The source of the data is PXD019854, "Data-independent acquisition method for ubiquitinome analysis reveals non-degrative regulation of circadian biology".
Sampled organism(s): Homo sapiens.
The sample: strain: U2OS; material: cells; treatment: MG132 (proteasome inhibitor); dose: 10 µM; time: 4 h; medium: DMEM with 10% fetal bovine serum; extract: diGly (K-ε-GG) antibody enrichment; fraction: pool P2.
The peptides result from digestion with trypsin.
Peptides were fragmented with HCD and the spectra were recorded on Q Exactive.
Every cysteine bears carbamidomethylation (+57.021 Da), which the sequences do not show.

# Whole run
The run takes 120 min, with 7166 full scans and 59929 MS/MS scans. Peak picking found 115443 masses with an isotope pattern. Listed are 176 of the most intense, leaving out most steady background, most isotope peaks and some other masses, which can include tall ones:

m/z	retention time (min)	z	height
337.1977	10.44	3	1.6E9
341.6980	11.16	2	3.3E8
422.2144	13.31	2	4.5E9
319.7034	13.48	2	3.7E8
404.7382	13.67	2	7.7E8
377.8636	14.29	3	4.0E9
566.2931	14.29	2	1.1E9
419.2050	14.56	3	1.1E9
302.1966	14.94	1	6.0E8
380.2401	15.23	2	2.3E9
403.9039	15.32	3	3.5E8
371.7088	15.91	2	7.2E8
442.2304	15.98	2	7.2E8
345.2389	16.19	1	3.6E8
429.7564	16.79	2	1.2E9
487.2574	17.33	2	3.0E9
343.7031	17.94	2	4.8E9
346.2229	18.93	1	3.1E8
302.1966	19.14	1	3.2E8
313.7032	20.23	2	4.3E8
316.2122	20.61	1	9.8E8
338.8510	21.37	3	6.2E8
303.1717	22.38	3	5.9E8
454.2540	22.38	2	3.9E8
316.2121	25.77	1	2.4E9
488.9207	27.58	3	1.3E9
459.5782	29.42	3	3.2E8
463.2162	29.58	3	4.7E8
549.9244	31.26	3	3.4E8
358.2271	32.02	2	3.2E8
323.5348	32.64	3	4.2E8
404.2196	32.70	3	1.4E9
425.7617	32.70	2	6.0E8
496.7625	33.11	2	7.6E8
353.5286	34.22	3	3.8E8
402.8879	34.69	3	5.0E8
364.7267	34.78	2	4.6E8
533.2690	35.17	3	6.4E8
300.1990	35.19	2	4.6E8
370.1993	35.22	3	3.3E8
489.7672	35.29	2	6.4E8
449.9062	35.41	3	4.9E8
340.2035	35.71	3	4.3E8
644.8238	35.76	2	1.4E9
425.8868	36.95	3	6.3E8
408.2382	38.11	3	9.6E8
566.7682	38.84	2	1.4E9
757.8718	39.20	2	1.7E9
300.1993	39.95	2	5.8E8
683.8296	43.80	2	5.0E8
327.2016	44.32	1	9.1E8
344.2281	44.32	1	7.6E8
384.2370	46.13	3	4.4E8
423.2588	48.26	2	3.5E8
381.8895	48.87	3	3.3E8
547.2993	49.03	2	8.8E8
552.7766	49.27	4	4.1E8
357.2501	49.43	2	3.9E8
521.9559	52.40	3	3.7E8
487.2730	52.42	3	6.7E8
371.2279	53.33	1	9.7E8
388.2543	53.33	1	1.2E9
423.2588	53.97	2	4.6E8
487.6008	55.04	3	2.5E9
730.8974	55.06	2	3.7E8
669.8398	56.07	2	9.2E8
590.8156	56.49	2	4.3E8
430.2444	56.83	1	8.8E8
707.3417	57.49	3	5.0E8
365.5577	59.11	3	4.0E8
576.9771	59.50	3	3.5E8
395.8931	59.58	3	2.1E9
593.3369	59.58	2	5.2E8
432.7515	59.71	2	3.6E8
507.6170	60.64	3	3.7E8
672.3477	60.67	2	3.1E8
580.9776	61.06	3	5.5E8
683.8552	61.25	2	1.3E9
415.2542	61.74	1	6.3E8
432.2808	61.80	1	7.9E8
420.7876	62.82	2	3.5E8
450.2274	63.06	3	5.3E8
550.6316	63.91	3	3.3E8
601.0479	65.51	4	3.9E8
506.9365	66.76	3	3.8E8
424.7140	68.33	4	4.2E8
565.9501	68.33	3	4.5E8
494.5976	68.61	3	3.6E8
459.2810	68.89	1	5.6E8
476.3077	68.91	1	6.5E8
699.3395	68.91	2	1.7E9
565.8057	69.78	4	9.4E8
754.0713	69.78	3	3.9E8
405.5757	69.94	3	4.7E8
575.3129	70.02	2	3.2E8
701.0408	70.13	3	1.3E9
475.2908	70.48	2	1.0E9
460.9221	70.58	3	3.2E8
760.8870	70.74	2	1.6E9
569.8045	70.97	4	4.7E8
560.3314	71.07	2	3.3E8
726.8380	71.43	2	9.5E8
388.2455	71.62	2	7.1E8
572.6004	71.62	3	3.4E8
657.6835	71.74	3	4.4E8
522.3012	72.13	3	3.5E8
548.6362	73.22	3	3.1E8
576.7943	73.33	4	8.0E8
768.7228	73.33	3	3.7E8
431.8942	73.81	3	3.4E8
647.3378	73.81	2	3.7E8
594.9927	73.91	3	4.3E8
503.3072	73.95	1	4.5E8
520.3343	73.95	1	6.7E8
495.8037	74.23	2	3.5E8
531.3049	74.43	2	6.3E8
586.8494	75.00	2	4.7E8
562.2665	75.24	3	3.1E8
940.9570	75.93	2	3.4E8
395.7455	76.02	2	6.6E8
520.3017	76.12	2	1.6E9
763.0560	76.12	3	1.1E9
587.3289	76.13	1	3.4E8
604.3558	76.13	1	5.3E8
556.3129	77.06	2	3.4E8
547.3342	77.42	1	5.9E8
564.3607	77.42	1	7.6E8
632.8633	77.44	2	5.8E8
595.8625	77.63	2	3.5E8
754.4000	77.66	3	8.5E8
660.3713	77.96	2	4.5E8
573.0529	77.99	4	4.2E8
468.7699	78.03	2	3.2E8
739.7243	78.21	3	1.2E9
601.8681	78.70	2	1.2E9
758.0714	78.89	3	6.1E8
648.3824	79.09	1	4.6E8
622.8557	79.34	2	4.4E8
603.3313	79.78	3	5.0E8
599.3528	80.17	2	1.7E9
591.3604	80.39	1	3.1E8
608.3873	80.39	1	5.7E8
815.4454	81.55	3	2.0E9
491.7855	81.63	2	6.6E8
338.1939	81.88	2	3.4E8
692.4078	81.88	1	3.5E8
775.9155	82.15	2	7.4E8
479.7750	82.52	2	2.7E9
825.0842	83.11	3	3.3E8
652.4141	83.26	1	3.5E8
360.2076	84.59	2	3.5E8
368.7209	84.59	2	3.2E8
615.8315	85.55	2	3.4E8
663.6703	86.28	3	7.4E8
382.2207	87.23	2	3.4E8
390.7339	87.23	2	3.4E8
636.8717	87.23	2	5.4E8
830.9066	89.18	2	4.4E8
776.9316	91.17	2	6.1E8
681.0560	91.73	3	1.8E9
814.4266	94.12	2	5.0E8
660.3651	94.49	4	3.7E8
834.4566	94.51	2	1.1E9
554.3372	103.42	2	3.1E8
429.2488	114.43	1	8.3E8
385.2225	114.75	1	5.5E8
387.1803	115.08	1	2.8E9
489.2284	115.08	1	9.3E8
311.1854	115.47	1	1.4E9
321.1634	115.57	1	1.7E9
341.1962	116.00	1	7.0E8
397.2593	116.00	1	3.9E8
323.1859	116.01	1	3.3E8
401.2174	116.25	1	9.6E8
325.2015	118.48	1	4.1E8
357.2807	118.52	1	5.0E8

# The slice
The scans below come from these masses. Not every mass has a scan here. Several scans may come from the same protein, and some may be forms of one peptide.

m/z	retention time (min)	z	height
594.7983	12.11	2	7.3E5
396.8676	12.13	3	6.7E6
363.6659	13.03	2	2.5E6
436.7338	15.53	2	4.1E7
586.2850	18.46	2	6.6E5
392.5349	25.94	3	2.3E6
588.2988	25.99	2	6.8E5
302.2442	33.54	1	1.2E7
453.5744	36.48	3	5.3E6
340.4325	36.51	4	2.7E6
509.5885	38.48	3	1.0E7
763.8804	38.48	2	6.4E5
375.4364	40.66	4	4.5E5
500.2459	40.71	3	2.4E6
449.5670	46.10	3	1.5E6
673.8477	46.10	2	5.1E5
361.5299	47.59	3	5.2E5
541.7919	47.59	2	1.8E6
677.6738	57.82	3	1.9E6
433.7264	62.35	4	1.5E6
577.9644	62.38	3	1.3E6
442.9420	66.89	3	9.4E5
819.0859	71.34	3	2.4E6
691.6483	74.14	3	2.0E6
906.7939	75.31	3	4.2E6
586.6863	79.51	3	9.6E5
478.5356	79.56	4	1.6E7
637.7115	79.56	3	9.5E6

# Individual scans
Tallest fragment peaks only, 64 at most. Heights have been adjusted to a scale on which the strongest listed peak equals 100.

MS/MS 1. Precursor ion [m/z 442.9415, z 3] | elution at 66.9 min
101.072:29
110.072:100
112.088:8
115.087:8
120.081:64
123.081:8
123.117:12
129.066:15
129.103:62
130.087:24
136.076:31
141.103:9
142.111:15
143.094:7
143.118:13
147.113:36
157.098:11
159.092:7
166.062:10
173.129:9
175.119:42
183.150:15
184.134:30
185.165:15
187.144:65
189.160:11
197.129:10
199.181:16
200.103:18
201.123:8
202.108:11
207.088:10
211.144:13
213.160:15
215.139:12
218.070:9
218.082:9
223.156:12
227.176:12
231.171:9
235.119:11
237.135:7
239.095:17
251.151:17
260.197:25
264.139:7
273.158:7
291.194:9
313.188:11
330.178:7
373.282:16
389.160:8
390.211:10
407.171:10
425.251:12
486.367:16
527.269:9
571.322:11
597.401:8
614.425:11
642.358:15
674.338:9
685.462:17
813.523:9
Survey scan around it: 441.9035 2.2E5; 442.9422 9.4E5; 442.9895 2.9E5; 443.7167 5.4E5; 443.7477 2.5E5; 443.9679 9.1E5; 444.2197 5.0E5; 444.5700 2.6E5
Putative peptide: K[+114.0429]SLAGAAQILLK, 99%
Source protein: Mediator of RNA polymerase II transcription subunit 17 (MED17, Q9NVC6)
Interpreted peaks: {"147.113": "y1", "260.197": "y2", "373.282": "y3", "187.144": "y3 2+", "486.367": "y4", "614.425": "y5", "685.462": "y6", "813.523": "y8", "330.178": "b2", "571.322": "b5", "642.358": "b6", "129.103": "y1-H2O", "130.087": "y1-NH3", "597.401": "y5-NH3", "425.251": "b3-H2O", "200.103": "internal AGA", "313.188": "internal AQI", "101.072": "immonium Q"}

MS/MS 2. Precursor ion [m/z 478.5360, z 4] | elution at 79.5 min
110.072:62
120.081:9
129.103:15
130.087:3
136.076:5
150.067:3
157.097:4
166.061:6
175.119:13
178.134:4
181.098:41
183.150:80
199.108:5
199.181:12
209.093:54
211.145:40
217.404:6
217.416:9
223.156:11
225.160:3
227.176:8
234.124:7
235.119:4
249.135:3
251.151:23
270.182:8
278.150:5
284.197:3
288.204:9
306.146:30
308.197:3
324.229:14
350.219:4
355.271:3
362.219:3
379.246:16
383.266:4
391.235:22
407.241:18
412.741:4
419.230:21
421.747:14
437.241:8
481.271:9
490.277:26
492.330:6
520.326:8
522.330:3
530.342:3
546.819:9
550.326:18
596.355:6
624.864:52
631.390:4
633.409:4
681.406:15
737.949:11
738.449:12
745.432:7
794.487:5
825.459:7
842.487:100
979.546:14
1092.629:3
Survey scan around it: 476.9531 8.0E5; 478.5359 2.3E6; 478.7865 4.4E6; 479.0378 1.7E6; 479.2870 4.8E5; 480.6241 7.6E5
Putative peptide: EPPLLLGVLHPNTK[+114.0429]LR, 99%
Source protein: Adipocyte plasma membrane-associated protein (APMAP, Q9HDC9)
Interpreted peaks: {"175.119": "y1", "288.204": "y2", "530.342": "y3", "631.390": "y4", "745.432": "y5", "842.487": "y6", "421.747": "y6 2+", "979.546": "y7", "490.277": "y7 2+", "1092.629": "y8", "546.819": "y8 2+", "596.355": "y9 2+", "624.864": "y10 2+", "681.406": "y11 2+", "737.949": "y12 2+", "794.487": "y13 2+", "437.241": "b4", "550.326": "b5", "825.459": "y6-NH3", "412.741": "y6-H2O 2+", "481.271": "y7-H2O 2+", "209.093": "b2-H2O", "306.146": "b3-H2O", "419.230": "b4-H2O", "199.108": "a2", "522.330": "a5", "129.103": "internal GV-CO", "157.097": "internal GV", "183.150": "internal PL-CO", "199.181": "internal LL-CO", "211.145": "internal PL", "223.156": "internal LH-CO", "227.176": "internal LL", "235.119": "internal HP", "251.151": "internal LH", "270.182": "internal LGV", "284.197": "internal LLG", "308.197": "internal PPL", "324.229": "internal PLL", "350.219": "internal VLH", "383.266": "internal LLGV", "407.241": "internal GVLH", "110.072": "immonium H", "738.449": "y12 2+ isotope"}

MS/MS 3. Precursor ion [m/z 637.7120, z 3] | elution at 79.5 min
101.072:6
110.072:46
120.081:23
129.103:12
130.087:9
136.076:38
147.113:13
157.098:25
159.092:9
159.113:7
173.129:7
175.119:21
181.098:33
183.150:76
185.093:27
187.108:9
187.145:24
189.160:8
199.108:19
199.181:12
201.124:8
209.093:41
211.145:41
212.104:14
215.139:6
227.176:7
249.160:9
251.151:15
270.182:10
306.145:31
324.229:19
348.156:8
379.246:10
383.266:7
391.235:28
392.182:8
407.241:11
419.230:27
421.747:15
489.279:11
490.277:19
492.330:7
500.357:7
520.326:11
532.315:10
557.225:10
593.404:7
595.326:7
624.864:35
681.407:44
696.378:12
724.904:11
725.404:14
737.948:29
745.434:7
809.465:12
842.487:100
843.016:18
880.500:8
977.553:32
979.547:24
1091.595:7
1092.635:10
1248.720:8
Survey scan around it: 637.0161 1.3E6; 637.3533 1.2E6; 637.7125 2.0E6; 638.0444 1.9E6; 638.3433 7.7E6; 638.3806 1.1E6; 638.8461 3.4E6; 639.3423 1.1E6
Same neutral mass as scan 2, at another charge and at about the same time. Shared peaks include that scan's y6, y6 2+, y7, y7 2+, y8, y10 2+, y11 2+ and y12 2+.
Putative peptide: EPPLLLGVLHPNTK[+114.0429]LR, 99%
Source protein: Adipocyte plasma membrane-associated protein (APMAP, Q9HDC9)
Interpreted peaks: {"175.119": "y1", "745.434": "y5", "842.487": "y6", "421.747": "y6 2+", "979.547": "y7", "490.277": "y7 2+", "1092.635": "y8", "1248.720": "y10", "624.864": "y10 2+", "681.407": "y11 2+", "737.948": "y12 2+", "843.016": "y14 2+", "209.093": "b2-H2O", "306.145": "b3-H2O", "419.230": "b4-H2O", "532.315": "b5-H2O", "199.108": "a2", "129.103": "internal GV-CO", "157.098": "internal GV", "183.150": "internal PL-CO", "199.181": "internal LL-CO", "211.145": "internal PL", "212.104": "internal PN", "227.176": "internal LL", "251.151": "internal LH", "270.182": "internal LGV", "324.229": "internal PLL", "383.266": "internal LLGV", "407.241": "internal GVLH", "593.404": "internal PLLLGV", "110.072": "immonium H"}

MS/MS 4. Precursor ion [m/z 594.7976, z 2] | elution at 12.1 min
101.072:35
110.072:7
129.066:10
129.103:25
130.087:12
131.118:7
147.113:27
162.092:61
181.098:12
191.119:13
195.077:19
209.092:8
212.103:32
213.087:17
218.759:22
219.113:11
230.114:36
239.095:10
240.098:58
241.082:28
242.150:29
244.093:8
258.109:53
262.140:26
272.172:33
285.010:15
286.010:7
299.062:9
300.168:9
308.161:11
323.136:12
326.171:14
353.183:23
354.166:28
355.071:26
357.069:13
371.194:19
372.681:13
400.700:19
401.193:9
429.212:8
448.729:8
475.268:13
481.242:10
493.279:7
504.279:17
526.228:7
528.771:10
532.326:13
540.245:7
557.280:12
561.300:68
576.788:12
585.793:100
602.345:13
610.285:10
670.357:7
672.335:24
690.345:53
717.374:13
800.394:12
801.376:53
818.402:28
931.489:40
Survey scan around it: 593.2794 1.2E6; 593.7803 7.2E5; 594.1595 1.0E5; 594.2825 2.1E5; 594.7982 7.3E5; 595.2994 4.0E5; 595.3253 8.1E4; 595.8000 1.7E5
Putative peptide: QEIQEGK[+114.0429]DK, 99%
Source protein: AT-rich interactive domain-containing protein 5B (ARID5B, Q14865)
Interpreted peaks: {"147.113": "y1", "262.140": "y2", "504.279": "y3", "561.300": "y4", "690.345": "y5", "818.402": "y6", "931.489": "y7", "258.109": "b2", "371.194": "b3", "129.103": "y1-H2O", "130.087": "y1-NH3", "672.335": "y5-H2O", "800.394": "y6-H2O", "801.376": "y6-NH3", "400.700": "y6-H2O 2+", "401.193": "y6-NH3 2+", "240.098": "b2-H2O", "241.082": "b2-NH3", "353.183": "b3-H2O", "354.166": "b3-NH3", "481.242": "b4-H2O", "610.285": "b5-H2O", "101.072": "a1", "230.114": "a2", "585.793": "parent-H2O 2+", "242.150": "internal IQ", "272.172": "internal GK[+114.0429]-CO", "300.168": "internal GK[+114.0429]", "429.212": "internal EGK[+114.0429]"}

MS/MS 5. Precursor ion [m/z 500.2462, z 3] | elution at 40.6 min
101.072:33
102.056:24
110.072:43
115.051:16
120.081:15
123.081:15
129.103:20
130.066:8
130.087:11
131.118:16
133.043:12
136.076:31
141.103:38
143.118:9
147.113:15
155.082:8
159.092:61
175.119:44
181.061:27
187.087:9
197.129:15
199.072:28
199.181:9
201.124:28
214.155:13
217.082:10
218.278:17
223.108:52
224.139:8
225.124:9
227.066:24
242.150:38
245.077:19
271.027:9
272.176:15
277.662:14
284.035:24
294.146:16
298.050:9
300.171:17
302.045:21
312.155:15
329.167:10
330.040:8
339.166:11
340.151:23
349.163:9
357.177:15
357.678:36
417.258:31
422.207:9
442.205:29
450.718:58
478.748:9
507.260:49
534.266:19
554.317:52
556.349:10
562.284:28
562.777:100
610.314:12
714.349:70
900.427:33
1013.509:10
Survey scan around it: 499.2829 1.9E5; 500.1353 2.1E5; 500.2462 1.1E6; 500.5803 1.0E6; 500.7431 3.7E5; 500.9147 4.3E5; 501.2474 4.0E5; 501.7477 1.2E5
Putative peptide: EDLQLWCHK[+114.0429]R, 99%
Source protein: Lysocardiolipin acyltransferase 1 (LCLAT1, Q6UWP7)
Interpreted peaks: {"175.119": "y1", "417.258": "y2", "554.317": "y3", "277.662": "y3 2+", "714.349": "y4", "357.678": "y4 2+", "900.427": "y5", "450.718": "y5 2+", "1013.509": "y6", "507.260": "y6 2+", "245.077": "b2", "349.163": "y4-NH3 2+", "442.205": "y5-NH3 2+", "562.777": "y7-NH3 2+", "227.066": "b2-H2O", "340.151": "b3-H2O", "102.056": "a1", "217.082": "a2", "214.155": "internal LQ-CO", "242.150": "internal LQ", "272.176": "internal LW-CO", "300.171": "internal LW", "357.177": "internal DLQ", "101.072": "immonium Q", "110.072": "immonium H", "133.043": "immonium C(cam)", "159.092": "immonium W"}

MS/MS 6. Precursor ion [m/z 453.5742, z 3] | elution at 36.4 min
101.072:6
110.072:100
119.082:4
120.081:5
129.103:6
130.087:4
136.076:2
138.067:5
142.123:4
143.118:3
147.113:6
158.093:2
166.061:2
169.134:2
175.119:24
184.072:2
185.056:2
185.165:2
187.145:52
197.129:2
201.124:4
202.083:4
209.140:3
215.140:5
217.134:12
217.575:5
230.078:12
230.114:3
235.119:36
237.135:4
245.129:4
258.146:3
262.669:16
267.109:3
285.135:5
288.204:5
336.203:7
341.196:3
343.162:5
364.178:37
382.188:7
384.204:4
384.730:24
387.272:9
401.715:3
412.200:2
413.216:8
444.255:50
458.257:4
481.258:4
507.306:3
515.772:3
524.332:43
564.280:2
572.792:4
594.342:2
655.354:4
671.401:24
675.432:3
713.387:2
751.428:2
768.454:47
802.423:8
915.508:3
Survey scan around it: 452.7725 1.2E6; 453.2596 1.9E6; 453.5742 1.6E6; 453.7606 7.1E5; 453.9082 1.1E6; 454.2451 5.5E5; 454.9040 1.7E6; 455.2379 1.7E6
Putative peptide: TINDIFK[+114.0429]HEK, 99%
Source protein: AT-rich interactive domain-containing protein 5B (ARID5B, Q14865)
Interpreted peaks: {"147.113": "y1", "413.216": "y3", "655.354": "y4", "802.423": "y5", "401.715": "y5 2+", "915.508": "y6", "458.257": "y6 2+", "515.772": "y7 2+", "572.792": "y8 2+", "215.140": "b2", "129.103": "y1-H2O", "130.087": "y1-NH3", "258.146": "y2-H2O", "564.280": "y8-NH3 2+", "197.129": "b2-H2O", "187.145": "a2", "343.162": "internal IND", "110.072": "immonium H", "120.081": "immonium F"}

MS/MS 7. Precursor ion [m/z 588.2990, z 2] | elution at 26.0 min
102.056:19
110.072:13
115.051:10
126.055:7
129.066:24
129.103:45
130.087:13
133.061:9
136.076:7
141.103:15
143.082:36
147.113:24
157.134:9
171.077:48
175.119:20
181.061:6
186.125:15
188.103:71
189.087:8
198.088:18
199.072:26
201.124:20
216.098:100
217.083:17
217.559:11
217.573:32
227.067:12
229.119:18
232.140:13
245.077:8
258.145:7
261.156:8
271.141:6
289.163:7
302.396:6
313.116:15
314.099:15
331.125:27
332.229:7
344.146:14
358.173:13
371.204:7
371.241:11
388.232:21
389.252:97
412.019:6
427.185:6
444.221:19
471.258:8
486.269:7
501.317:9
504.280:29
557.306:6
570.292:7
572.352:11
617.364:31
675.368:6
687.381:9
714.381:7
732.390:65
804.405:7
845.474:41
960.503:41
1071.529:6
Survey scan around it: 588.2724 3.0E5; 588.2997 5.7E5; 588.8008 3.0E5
Putative peptide: NTDLDLDK[+114.0429]K, 99%
Source protein: Mediator of RNA polymerase II transcription subunit 17 (MED17, Q9NVC6)
Interpreted peaks: {"147.113": "y1", "389.252": "y2", "504.280": "y3", "617.364": "y4", "732.390": "y5", "845.474": "y6", "960.503": "y7", "216.098": "b2", "331.125": "b3", "129.103": "y1-H2O", "130.087": "y1-NH3", "371.241": "y2-H2O", "486.269": "y3-H2O", "714.381": "y5-H2O", "198.088": "b2-H2O", "199.072": "b2-NH3", "313.116": "b3-H2O", "314.099": "b3-NH3", "427.185": "b4-NH3", "188.103": "a2", "189.087": "internal TD-CO", "201.124": "internal DL-CO", "217.083": "internal TD", "229.119": "internal DL", "344.146": "internal DLD", "358.173": "internal DK[+114.0429]", "471.258": "internal LDK[+114.0429]"}

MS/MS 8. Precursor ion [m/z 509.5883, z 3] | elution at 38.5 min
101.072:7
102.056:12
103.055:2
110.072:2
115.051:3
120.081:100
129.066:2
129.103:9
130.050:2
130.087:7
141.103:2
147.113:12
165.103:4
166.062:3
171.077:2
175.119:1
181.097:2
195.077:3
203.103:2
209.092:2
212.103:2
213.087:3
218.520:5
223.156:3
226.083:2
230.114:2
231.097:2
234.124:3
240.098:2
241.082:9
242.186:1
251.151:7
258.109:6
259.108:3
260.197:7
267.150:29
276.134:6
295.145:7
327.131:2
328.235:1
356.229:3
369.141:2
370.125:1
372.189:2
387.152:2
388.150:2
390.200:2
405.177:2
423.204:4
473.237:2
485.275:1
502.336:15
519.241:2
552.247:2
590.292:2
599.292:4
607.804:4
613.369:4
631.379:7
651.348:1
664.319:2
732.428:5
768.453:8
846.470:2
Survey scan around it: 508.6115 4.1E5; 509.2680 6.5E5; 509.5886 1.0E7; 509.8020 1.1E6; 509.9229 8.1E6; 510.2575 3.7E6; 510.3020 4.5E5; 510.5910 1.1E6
Putative peptide: FFQEENTEK[+114.0429]LK, 99%
Source protein: 26S proteasome non-ATPase regulatory subunit 12 (PSMD12, O00232)
Interpreted peaks: {"147.113": "y1", "260.197": "y2", "502.336": "y3", "631.379": "y4", "732.428": "y5", "846.470": "y6", "295.145": "b2", "423.204": "b3", "552.247": "b4", "129.103": "y1-H2O", "130.087": "y1-NH3", "242.186": "y2-H2O", "613.369": "y4-H2O", "607.804": "y9-H2O 2+", "267.150": "a2", "203.103": "internal TE-CO", "213.087": "internal TE-H2O", "230.114": "internal QE-CO", "231.097": "internal TE", "240.098": "internal QE-H2O", "258.109": "internal QE", "276.134": "internal FQ", "328.235": "internal K[+114.0429]L-CO", "356.229": "internal K[+114.0429]L", "369.141": "internal QEE-H2O", "372.189": "internal EK[+114.0429]", "387.152": "internal QEE", "405.177": "internal FQE", "473.237": "internal TEK[+114.0429]", "485.275": "internal EK[+114.0429]L", "101.072": "immonium Q", "102.056": "immonium E", "120.081": "immonium F"}

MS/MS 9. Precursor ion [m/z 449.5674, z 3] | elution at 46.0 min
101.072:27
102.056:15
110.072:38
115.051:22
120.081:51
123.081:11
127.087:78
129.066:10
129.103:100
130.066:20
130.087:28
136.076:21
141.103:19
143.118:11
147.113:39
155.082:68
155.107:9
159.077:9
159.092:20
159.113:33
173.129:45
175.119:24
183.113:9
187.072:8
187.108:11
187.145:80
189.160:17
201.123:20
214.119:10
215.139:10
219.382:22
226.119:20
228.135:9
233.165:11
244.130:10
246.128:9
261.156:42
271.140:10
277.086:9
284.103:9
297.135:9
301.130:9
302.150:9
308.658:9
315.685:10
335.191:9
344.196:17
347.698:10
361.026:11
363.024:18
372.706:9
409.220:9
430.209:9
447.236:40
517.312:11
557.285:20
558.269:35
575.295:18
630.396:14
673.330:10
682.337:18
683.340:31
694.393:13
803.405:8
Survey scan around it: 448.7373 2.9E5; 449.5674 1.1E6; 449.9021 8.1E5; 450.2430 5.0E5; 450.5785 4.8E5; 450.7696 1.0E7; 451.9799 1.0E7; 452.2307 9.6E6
Putative peptide: GPFK[+114.0429]EVQWNK, 99%
Source protein: Mediator of RNA polymerase II transcription subunit 17 (MED17, Q9NVC6)
Interpreted peaks: {"147.113": "y1", "261.156": "y2", "447.236": "y3", "575.295": "y4", "803.405": "y6", "155.082": "b2", "302.150": "b3", "673.330": "b5", "129.103": "y1-H2O", "130.087": "y1-NH3", "244.130": "y2-NH3", "430.209": "y3-NH3", "557.285": "y4-H2O", "558.269": "y4-NH3", "127.087": "a2", "101.072": "immonium Q", "102.056": "immonium E", "120.081": "immonium F", "159.092": "immonium W"}

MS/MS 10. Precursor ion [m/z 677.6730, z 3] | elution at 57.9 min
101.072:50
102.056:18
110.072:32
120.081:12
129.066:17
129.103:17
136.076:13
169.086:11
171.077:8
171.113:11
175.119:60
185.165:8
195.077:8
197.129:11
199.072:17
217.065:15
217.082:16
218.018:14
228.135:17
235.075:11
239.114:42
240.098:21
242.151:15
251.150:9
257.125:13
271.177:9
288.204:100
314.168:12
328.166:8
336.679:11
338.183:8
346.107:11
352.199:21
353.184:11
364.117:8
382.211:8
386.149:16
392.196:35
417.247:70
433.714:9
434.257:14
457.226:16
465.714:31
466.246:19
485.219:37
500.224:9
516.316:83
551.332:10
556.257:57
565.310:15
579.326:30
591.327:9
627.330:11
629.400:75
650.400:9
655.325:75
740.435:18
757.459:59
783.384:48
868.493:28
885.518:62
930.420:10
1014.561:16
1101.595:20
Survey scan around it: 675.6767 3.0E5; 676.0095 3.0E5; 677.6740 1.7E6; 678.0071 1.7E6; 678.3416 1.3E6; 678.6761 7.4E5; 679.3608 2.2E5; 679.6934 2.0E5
Putative peptide: M[+15.9949]THVAVQM[+15.9949]SEQQLVELR, 99%
Source protein: Spermatogenesis-associated serine-rich protein 2 (SPATS2, Q86XZ4)
Interpreted peaks: {"175.119": "y1", "288.204": "y2", "417.247": "y3", "516.316": "y4", "629.400": "y5", "757.459": "y6", "885.518": "y7", "1014.561": "y8", "1101.595": "y9", "386.149": "b3", "485.219": "b4", "556.257": "b5", "655.325": "b6", "328.166": "b6 2+", "783.384": "b7", "392.196": "b7 2+", "930.420": "b8", "465.714": "b8 2+", "271.177": "y2-NH3", "740.435": "y6-NH3", "868.493": "y7-NH3", "434.257": "y7-H2O 2+", "591.327": "b6-CH4SO", "500.224": "b9-H2O 2+", "457.226": "a4", "627.330": "a6", "171.113": "internal VA", "199.072": "internal SE-H2O", "217.065": "internal M[+15.9949]S-H2O", "217.082": "internal SE", "228.135": "internal VQ", "235.075": "internal M[+15.9949]S", "239.114": "internal TH", "242.151": "internal QL", "257.125": "internal QQ", "338.183": "internal THV", "346.107": "internal M[+15.9949]SE-H2O", "364.117": "internal M[+15.9949]SE", "101.072": "immonium Q", "102.056": "immonium E", "110.072": "immonium H"}

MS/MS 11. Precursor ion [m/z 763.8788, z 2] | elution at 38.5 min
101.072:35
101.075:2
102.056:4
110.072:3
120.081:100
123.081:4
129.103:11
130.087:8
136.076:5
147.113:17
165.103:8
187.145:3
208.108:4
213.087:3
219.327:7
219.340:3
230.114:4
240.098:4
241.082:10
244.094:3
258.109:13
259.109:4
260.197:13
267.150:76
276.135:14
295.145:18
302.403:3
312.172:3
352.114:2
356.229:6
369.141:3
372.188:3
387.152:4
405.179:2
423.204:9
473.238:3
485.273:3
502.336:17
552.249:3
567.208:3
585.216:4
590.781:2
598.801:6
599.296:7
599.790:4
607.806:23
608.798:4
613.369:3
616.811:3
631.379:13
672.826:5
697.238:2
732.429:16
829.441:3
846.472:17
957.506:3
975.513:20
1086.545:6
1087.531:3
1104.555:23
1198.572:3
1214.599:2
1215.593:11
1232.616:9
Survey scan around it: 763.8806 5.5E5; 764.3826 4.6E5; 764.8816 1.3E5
Same neutral mass as scan 8, at another charge and at about the same time. Shared peaks include that scan's b3, b4, y1, y2, y3, y4, y5 and y6.
Putative peptide: FFQEENTEK[+114.0429]LK, 99%
Source protein: 26S proteasome non-ATPase regulatory subunit 12 (PSMD12, O00232)
Interpreted peaks: {"147.113": "y1", "260.197": "y2", "502.336": "y3", "631.379": "y4", "732.429": "y5", "846.472": "y6", "975.513": "y7", "1104.555": "y8", "1232.616": "y9", "616.811": "y9 2+", "295.145": "b2", "423.204": "b3", "552.249": "b4", "129.103": "y1-H2O", "130.087": "y1-NH3", "613.369": "y4-H2O", "829.441": "y6-NH3", "957.506": "y7-H2O", "1086.545": "y8-H2O", "1087.531": "y8-NH3", "1214.599": "y9-H2O", "1215.593": "y9-NH3", "607.806": "y9-H2O 2+", "267.150": "a2", "230.114": "internal QE-CO", "240.098": "internal QE-H2O", "244.094": "internal EN", "258.109": "internal QE", "276.135": "internal FQ", "356.229": "internal K[+114.0429]L", "369.141": "internal QEE-H2O", "372.188": "internal EK[+114.0429]", "387.152": "internal QEE", "405.179": "internal FQE", "473.238": "internal TEK[+114.0429]", "485.273": "internal EK[+114.0429]L", "101.072": "immonium Q", "102.056": "immonium E", "120.081": "immonium F"}

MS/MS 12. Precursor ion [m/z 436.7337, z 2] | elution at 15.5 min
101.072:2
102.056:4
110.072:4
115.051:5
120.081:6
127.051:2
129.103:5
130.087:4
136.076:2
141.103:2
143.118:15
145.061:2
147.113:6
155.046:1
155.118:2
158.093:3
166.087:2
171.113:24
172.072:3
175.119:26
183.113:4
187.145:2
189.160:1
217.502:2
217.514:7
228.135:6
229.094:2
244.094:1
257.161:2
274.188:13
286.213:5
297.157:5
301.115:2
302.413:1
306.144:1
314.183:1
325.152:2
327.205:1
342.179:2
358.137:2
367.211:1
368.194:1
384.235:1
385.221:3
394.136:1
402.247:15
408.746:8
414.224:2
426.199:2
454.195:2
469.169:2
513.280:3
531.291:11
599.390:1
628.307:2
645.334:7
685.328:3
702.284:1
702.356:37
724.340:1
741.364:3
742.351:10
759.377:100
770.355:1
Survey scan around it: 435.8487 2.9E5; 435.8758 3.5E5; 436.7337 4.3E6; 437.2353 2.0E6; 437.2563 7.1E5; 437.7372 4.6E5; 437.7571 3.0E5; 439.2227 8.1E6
Putative peptide: LGGGGDLGAR, 80%
Source protein: Transmembrane protein 200B (TMEM200B, Q69YZ2), if the peptide is right
Interpreted peaks: {"175.119": "y1", "531.291": "y5", "645.334": "y7", "702.356": "y8", "759.377": "y9", "171.113": "b2", "228.135": "b3", "342.179": "b5", "158.093": "y1-NH3", "513.280": "y5-H2O", "628.307": "y7-NH3", "685.328": "y8-NH3", "741.364": "y9-H2O", "742.351": "y9-NH3", "143.118": "a2", "314.183": "a5", "115.051": "internal GG", "172.072": "internal GGG", "229.094": "internal GGGG"}

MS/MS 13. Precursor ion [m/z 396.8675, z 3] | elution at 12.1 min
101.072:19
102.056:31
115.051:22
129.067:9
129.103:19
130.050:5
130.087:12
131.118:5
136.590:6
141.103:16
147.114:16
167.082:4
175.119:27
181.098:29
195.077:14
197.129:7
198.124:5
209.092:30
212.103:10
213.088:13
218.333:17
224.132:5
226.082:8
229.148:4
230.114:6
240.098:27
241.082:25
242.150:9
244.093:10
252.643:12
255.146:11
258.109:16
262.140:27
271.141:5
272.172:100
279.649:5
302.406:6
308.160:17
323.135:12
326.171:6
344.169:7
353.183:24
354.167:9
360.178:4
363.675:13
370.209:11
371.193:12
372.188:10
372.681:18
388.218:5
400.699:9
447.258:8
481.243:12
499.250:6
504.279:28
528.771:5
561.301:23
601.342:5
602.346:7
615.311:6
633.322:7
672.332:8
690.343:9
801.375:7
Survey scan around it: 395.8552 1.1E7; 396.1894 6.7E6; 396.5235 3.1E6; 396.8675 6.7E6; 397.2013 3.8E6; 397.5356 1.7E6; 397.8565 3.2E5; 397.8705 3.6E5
Same neutral mass as scan 4, at another charge and at about the same time. Shared peaks include scan 4's b2, b3, y1, y2, y3, y4 and y5.
Putative peptide: QEIQEGK[+114.0429]DK, 99%
Source protein: AT-rich interactive domain-containing protein 5B (ARID5B, Q14865)
Interpreted peaks: {"147.114": "y1", "262.140": "y2", "504.279": "y3", "252.643": "y3 2+", "561.301": "y4", "690.343": "y5", "258.109": "b2", "371.193": "b3", "499.250": "b4", "129.103": "y1-H2O", "130.087": "y1-NH3", "672.332": "y5-H2O", "801.375": "y6-NH3", "400.699": "y6-H2O 2+", "240.098": "b2-H2O", "241.082": "b2-NH3", "353.183": "b3-H2O", "354.167": "b3-NH3", "481.243": "b4-H2O", "101.072": "a1", "230.114": "a2", "102.056": "immonium E"}

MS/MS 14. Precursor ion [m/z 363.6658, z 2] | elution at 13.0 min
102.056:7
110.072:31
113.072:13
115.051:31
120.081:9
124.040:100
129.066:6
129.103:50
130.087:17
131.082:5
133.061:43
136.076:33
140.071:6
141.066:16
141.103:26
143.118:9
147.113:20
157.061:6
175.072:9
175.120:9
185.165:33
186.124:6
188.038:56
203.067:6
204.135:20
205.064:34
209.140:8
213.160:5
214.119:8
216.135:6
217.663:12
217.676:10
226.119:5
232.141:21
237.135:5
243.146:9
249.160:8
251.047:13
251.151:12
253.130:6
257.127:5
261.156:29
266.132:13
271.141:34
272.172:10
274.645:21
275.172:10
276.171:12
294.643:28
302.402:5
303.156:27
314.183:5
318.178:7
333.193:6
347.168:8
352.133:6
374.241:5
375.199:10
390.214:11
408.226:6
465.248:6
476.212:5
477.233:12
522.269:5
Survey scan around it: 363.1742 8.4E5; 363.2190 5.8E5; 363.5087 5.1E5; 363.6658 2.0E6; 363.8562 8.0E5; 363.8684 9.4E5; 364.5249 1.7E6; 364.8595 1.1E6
Putative peptide: M[+15.9949]GGGFGGK, 90%
Source protein: Xanthine dehydrogenase/oxidase (XDH, P47989)
Interpreted peaks: {"147.113": "y1", "204.135": "y2", "261.156": "y3", "408.226": "y4", "465.248": "y5", "522.269": "y6", "205.064": "b2", "129.103": "y1-H2O", "130.087": "y1-NH3", "186.124": "y2-H2O", "243.146": "y3-H2O", "390.214": "y4-H2O", "141.066": "b2-CH4SO", "120.081": "immonium F"}

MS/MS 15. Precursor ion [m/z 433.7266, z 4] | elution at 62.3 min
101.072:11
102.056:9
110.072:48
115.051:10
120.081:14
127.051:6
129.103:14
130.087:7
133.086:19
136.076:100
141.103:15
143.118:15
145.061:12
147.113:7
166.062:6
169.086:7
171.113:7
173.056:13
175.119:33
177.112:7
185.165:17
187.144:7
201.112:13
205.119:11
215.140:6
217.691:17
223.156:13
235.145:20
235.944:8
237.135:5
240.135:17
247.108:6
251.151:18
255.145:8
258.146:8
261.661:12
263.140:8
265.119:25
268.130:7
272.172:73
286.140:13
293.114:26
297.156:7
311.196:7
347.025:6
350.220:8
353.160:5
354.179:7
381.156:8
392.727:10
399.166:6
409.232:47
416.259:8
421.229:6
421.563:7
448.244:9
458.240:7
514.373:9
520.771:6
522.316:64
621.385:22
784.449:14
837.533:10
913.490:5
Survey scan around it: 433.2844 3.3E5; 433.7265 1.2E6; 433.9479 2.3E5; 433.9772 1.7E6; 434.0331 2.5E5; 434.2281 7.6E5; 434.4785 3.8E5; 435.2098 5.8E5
Putative peptide: N[+0.9840]GLQK[+114.0429]YEYVLHPR, 90%
Source protein: Lysocardiolipin acyltransferase 1 (LCLAT1, Q6UWP7)
Interpreted peaks: {"175.119": "y1", "272.172": "y2", "409.232": "y3", "205.119": "y3 2+", "522.316": "y4", "261.661": "y4 2+", "621.385": "y5", "311.196": "y5 2+", "784.449": "y6", "392.727": "y6 2+", "913.490": "y7", "173.056": "b2", "286.140": "b3", "255.145": "y2-NH3", "448.244": "y7-H2O 2+", "268.130": "b3-H2O", "145.061": "a2", "258.146": "a3", "143.118": "internal GL-CO", "171.113": "internal GL", "223.156": "internal LH-CO", "235.145": "internal YV-CO", "251.151": "internal LH", "263.140": "internal YV", "265.119": "internal YE-CO", "293.114": "internal YE", "350.220": "internal VLH", "101.072": "immonium Q", "102.056": "immonium E", "110.072": "immonium H", "136.076": "immonium Y"}

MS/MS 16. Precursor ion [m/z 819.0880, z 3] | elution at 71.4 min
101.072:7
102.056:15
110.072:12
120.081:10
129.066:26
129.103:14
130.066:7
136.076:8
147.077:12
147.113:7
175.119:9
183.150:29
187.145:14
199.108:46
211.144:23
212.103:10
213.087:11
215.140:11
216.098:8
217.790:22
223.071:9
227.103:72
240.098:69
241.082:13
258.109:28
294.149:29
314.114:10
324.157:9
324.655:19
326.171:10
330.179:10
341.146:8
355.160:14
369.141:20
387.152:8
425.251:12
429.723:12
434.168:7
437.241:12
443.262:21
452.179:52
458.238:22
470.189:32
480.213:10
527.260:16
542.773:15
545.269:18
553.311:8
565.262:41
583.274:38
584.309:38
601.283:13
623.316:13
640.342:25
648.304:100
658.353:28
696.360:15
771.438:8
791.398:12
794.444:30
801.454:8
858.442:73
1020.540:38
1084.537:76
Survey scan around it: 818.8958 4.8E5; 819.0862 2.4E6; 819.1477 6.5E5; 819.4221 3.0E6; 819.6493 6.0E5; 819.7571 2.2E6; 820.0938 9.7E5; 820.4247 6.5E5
Putative peptide: EQETLISQK[+114.0429]SIPEPLPAADM[+15.9949]K, 90%
Source protein: AT-rich interactive domain-containing protein 5B (ARID5B, Q14865)
Interpreted peaks: {"147.113": "y1", "294.149": "y2", "480.213": "y4", "648.304": "y6", "324.655": "y6 2+", "858.442": "y8", "429.723": "y8 2+", "1084.537": "y10", "542.773": "y10 2+", "258.109": "b2", "387.152": "b3", "601.283": "b5", "129.103": "y1-H2O", "584.309": "y6-CH4SO", "794.444": "y8-CH4SO", "1020.540": "y10-CH4SO", "240.098": "b2-H2O", "241.082": "b2-NH3", "369.141": "b3-H2O", "470.189": "b4-H2O", "583.274": "b5-H2O", "696.360": "b6-H2O", "102.056": "a1", "183.150": "internal IP-CO", "187.145": "internal TL-CO", "199.108": "internal PE-CO", "211.144": "internal IP", "215.140": "internal TL", "216.098": "internal SQ", "227.103": "internal PE", "324.157": "internal PEP", "330.179": "internal K[+114.0429]S", "355.160": "internal PAAD", "425.251": "internal K[+114.0429]SI-H2O", "437.241": "internal IPEP", "443.262": "internal K[+114.0429]SI", "458.238": "internal SQK[+114.0429]", "545.269": "internal SQK[+114.0429]S", "101.072": "immonium Q"}

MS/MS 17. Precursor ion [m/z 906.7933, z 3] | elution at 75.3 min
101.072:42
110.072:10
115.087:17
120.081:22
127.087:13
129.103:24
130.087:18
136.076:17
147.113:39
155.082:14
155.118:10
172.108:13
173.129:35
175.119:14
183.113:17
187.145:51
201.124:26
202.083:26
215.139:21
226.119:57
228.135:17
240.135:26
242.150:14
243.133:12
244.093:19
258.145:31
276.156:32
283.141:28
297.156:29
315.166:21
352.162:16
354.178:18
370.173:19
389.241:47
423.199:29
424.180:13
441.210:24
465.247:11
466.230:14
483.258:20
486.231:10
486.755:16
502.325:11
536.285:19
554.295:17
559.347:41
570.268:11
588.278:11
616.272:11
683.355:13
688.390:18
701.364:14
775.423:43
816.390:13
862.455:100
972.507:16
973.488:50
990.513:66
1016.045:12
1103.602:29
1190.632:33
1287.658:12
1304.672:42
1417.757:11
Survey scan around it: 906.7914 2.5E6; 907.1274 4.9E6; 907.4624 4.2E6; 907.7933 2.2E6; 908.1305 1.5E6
Putative peptide: LSGPQAFDK[+114.0429]NEINSLQSSEGLLEK, 99%
Source protein: Mediator of RNA polymerase II transcription subunit 17 (MED17, Q9NVC6)
Interpreted peaks: {"147.113": "y1", "276.156": "y2", "389.241": "y3", "502.325": "y4", "559.347": "y5", "688.390": "y6", "775.423": "y7", "862.455": "y8", "990.513": "y9", "1103.602": "y10", "1190.632": "y11", "1304.672": "y12", "1417.757": "y13", "201.124": "b2", "258.145": "b3", "483.258": "b5", "554.295": "b6", "701.364": "b7", "816.390": "b8", "129.103": "y1-H2O", "130.087": "y1-NH3", "972.507": "y9-H2O", "973.488": "y9-NH3", "486.755": "y9-H2O 2+", "1287.658": "y12-NH3", "183.113": "b2-H2O", "240.135": "b3-H2O", "465.247": "b5-H2O", "466.230": "b5-NH3", "536.285": "b6-H2O", "683.355": "b7-H2O", "173.129": "a2", "127.087": "internal GP-CO", "155.082": "internal GP", "202.083": "internal NS", "215.139": "internal EI-CO", "226.119": "internal PQ", "228.135": "internal IN", "242.150": "internal LQ", "243.133": "internal EI", "244.093": "internal NE", "283.141": "internal GPQ", "297.156": "internal PQA", "315.166": "internal INS", "354.178": "internal GPQA", "370.173": "internal SGPQ", "486.231": "internal K[+114.0429]NE", "101.072": "immonium Q", "120.081": "immonium F"}

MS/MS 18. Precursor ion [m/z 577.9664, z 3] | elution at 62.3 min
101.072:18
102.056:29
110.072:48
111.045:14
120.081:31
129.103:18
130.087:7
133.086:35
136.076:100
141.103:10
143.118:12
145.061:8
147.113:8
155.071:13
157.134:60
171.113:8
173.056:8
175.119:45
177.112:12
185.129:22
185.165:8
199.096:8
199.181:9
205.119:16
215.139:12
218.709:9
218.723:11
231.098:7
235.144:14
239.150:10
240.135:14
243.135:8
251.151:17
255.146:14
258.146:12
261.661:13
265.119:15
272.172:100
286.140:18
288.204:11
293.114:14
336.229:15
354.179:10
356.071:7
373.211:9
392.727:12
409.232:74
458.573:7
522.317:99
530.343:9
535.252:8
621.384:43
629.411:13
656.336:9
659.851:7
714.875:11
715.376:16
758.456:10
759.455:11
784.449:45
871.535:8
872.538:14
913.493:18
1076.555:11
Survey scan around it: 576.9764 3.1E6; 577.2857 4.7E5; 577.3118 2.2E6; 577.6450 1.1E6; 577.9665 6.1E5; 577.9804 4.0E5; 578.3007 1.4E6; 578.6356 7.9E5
Same neutral mass as scan 15, at another charge and at about the same time. Shared peaks include scan 15's y3, y3 2+, y4, y4 2+, y5, y6, y6 2+ and y7.
Putative peptide: N[+0.9840]GLQK[+114.0429]YEYVLHPR, 90%
Source protein: Lysocardiolipin acyltransferase 1 (LCLAT1, Q6UWP7)
Interpreted peaks: {"175.119": "y1", "272.172": "y2", "409.232": "y3", "205.119": "y3 2+", "522.317": "y4", "261.661": "y4 2+", "621.384": "y5", "784.449": "y6", "392.727": "y6 2+", "913.493": "y7", "1076.555": "y8", "659.851": "y9 2+", "173.056": "b2", "286.140": "b3", "656.336": "b5", "255.146": "y2-NH3", "714.875": "y10-H2O 2+", "145.061": "a2", "258.146": "a3", "143.118": "internal GL-CO", "171.113": "internal GL", "251.151": "internal LH", "265.119": "internal YE-CO", "293.114": "internal YE", "535.252": "internal K[+114.0429]YE", "101.072": "immonium Q", "102.056": "immonium E", "110.072": "immonium H", "136.076": "immonium Y", "715.376": "y10-H2O 2+ isotope"}

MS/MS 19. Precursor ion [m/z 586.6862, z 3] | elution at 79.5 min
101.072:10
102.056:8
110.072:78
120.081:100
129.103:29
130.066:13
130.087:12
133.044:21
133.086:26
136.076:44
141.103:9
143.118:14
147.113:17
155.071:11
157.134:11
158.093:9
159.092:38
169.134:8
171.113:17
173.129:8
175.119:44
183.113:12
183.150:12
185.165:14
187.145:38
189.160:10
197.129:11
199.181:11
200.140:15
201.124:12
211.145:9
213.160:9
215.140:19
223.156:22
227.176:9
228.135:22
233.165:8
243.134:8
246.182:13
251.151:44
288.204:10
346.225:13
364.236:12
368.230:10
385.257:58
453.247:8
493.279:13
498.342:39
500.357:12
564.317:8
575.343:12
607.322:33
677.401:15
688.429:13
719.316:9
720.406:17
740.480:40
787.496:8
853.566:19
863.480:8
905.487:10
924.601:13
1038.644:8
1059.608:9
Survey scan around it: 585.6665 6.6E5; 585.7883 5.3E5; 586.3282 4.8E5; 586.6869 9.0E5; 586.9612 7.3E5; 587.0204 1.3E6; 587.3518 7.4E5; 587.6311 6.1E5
Putative peptide: HLLENLNALK[+114.0429]IPLR, 99%
Source protein: Cortactin-binding protein 2 (CTTNBP2, Q8WZ74)
Interpreted peaks: {"175.119": "y1", "288.204": "y2", "385.257": "y3", "498.342": "y4", "740.480": "y5", "853.566": "y6", "924.601": "y7", "1038.644": "y8", "251.151": "b2", "364.236": "b3", "493.279": "b4", "607.322": "b5", "720.406": "b6", "905.487": "b8", "453.247": "b8 2+", "158.093": "y1-NH3", "368.230": "y3-NH3", "346.225": "b3-H2O", "223.156": "a2", "183.150": "internal IP-CO", "199.181": "internal LL-CO", "200.140": "internal NL-CO", "211.145": "internal IP", "215.140": "internal LE-CO", "227.176": "internal LL", "228.135": "internal NL", "243.134": "internal LE", "102.056": "immonium E", "110.072": "immonium H"}

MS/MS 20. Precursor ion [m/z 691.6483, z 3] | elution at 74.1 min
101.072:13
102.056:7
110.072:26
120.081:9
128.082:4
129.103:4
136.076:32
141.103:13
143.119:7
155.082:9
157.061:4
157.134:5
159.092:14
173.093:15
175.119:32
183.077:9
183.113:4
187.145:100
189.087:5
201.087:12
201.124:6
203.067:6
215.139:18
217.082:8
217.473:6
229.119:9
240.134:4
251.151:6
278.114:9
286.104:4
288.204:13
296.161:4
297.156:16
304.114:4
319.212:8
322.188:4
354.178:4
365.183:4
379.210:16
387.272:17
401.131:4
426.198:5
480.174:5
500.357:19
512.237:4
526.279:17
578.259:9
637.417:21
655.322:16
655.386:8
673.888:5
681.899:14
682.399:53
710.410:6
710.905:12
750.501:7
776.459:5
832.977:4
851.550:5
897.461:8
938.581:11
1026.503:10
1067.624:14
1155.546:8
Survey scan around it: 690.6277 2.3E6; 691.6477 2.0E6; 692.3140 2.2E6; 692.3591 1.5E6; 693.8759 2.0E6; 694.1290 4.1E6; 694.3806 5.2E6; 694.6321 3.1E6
Putative peptide: EALDTSDWEEK[+114.0429]EFGFR, 99%
Source protein: Adrenocortical dysplasia protein homolog (ACD, Q96AP0)
Interpreted peaks: {"175.119": "y1", "322.188": "y2", "379.210": "y3", "526.279": "y4", "655.322": "y5", "897.461": "y6", "1026.503": "y7", "1155.546": "y8", "201.087": "b2", "183.077": "b2-H2O", "296.161": "b3-H2O", "512.237": "b5-H2O", "102.056": "a1", "173.093": "a2", "286.104": "internal DTS-H2O", "304.114": "internal DTS", "120.081": "immonium F", "159.092": "immonium W"}

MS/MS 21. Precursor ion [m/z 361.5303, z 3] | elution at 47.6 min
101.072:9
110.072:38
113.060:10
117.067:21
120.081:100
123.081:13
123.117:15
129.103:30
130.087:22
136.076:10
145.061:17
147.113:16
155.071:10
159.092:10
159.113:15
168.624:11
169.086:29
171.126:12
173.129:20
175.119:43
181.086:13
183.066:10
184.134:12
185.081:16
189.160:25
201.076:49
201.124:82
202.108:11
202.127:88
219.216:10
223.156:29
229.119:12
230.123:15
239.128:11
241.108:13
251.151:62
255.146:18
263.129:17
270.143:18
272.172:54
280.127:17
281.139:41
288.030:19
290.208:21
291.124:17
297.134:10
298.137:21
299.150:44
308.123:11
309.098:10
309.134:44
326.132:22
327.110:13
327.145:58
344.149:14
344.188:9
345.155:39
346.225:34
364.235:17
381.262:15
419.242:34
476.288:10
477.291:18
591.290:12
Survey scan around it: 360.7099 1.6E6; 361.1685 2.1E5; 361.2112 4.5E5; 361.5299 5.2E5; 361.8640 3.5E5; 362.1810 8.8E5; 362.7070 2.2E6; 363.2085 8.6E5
Putative peptide: HLLQGDFPR, 98%
Source protein: Lysocardiolipin acyltransferase 1 (LCLAT1, Q6UWP7)
Interpreted peaks: {"175.119": "y1", "272.172": "y2", "419.242": "y3", "591.290": "y5", "251.151": "b2", "364.235": "b3", "255.146": "y2-NH3", "346.225": "b3-H2O", "223.156": "a2", "101.072": "immonium Q", "110.072": "immonium H", "120.081": "immonium F"}

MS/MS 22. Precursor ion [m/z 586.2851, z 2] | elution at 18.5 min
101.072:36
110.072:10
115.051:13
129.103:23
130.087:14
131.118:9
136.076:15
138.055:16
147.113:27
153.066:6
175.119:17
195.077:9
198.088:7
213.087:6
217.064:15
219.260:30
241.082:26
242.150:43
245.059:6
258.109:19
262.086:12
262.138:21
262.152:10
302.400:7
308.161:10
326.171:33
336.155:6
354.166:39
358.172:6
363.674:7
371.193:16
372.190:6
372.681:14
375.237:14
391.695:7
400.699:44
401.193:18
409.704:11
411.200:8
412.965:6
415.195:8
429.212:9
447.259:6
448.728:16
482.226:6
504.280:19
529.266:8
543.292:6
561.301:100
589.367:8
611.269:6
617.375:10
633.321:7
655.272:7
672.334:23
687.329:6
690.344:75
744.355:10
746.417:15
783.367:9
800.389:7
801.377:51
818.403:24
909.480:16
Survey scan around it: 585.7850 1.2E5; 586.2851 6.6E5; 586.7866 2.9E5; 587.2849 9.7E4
Relative to scan 4, the neutral mass is about 17.02 Da lighter. Shared peaks include that scan's y1, y2, y3, y4, y5 and y6. Moved by the same mass: scan 4's b2 to 241.082, b3 to 354.166.
Putative peptide: [-17.0265]-QEIQEGK[+114.0429]DK, 99%
Source protein: AT-rich interactive domain-containing protein 5B (ARID5B, Q14865)
Interpreted peaks: {"147.113": "y1", "262.138": "y2", "504.280": "y3", "561.301": "y4", "690.344": "y5", "818.403": "y6", "409.704": "y6 2+", "241.082": "b2", "354.166": "b3", "482.226": "b4", "611.269": "b5", "129.103": "y1-H2O", "130.087": "y1-NH3", "543.292": "y4-H2O", "672.334": "y5-H2O", "800.389": "y6-H2O", "801.377": "y6-NH3", "400.699": "y6-H2O 2+", "401.193": "y6-NH3 2+", "336.155": "b3-H2O", "213.087": "a2", "326.171": "a3", "242.150": "internal IQ", "258.109": "internal QE", "358.172": "internal K[+114.0429]D", "371.193": "internal EIQ", "411.200": "internal EGK[+114.0429]-H2O", "415.195": "internal GK[+114.0429]D", "429.212": "internal EGK[+114.0429]", "101.072": "immonium Q"}

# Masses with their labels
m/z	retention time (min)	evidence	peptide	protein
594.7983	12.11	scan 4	QEIQEGK[+114.0429]DK	ARID5B
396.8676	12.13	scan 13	QEIQEGK[+114.0429]DK	ARID5B
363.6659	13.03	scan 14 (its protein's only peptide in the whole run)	M[+15.9949]GGGFGGK	XDH (rests on one peptide)
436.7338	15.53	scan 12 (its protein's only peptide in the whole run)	LGGGGDLGAR (uncertain)	TMEM200B, if the peptide is right (rests on one peptide)
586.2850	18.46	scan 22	[-17.0265]-QEIQEGK[+114.0429]DK	ARID5B
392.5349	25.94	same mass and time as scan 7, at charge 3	NTDLDLDK[+114.0429]K	MED17
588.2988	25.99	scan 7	NTDLDLDK[+114.0429]K	MED17
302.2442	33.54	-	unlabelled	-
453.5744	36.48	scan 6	TINDIFK[+114.0429]HEK	ARID5B
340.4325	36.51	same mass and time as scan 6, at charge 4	TINDIFK[+114.0429]HEK	ARID5B
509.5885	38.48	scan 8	FFQEENTEK[+114.0429]LK	PSMD12
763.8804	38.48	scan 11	FFQEENTEK[+114.0429]LK	PSMD12
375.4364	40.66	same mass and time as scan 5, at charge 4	EDLQLWCHK[+114.0429]R	LCLAT1
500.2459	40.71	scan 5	EDLQLWCHK[+114.0429]R	LCLAT1
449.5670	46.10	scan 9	GPFK[+114.0429]EVQWNK	MED17
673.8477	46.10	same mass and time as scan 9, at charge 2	GPFK[+114.0429]EVQWNK	MED17
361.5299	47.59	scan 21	HLLQGDFPR	LCLAT1
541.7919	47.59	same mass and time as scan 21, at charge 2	HLLQGDFPR	LCLAT1
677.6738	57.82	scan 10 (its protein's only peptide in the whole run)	M[+15.9949]THVAVQM[+15.9949]SEQQLVELR	SPATS2 (rests on one peptide)
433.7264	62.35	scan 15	N[+0.9840]GLQK[+114.0429]YEYVLHPR	LCLAT1
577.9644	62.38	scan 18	N[+0.9840]GLQK[+114.0429]YEYVLHPR	LCLAT1
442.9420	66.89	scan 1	K[+114.0429]SLAGAAQILLK	MED17
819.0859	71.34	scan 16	EQETLISQK[+114.0429]SIPEPLPAADM[+15.9949]K	ARID5B
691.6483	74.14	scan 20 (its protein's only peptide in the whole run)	EALDTSDWEEK[+114.0429]EFGFR	ACD (rests on one peptide)
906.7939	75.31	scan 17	LSGPQAFDK[+114.0429]NEINSLQSSEGLLEK	MED17
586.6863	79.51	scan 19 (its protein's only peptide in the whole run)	HLLENLNALK[+114.0429]IPLR	CTTNBP2 (rests on one peptide)
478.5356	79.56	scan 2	EPPLLLGVLHPNTK[+114.0429]LR	APMAP
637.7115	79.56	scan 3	EPPLLLGVLHPNTK[+114.0429]LR	APMAP

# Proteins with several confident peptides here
- Scans 1, 7, 9 and 17: 4 peptides of Mediator of RNA polymerase II transcription subunit 17 (MED17, Q9NVC6). These scans cover residues 151-162, 227-235, 407-430 and 620-629 of its 651 residues.
- Scans 4, 6, 13, 16 and 22: 3 peptides of AT-rich interactive domain-containing protein 5B (ARID5B, Q14865). These scans cover residues 474-494, 768-777 and 804-812 of its 1188 residues.
- Scans 5, 15, 18 and 21: 3 peptides of Lysocardiolipin acyltransferase 1 (LCLAT1, Q6UWP7). These scans cover residues 222-234, 271-279 and 298-307 of its 414 residues.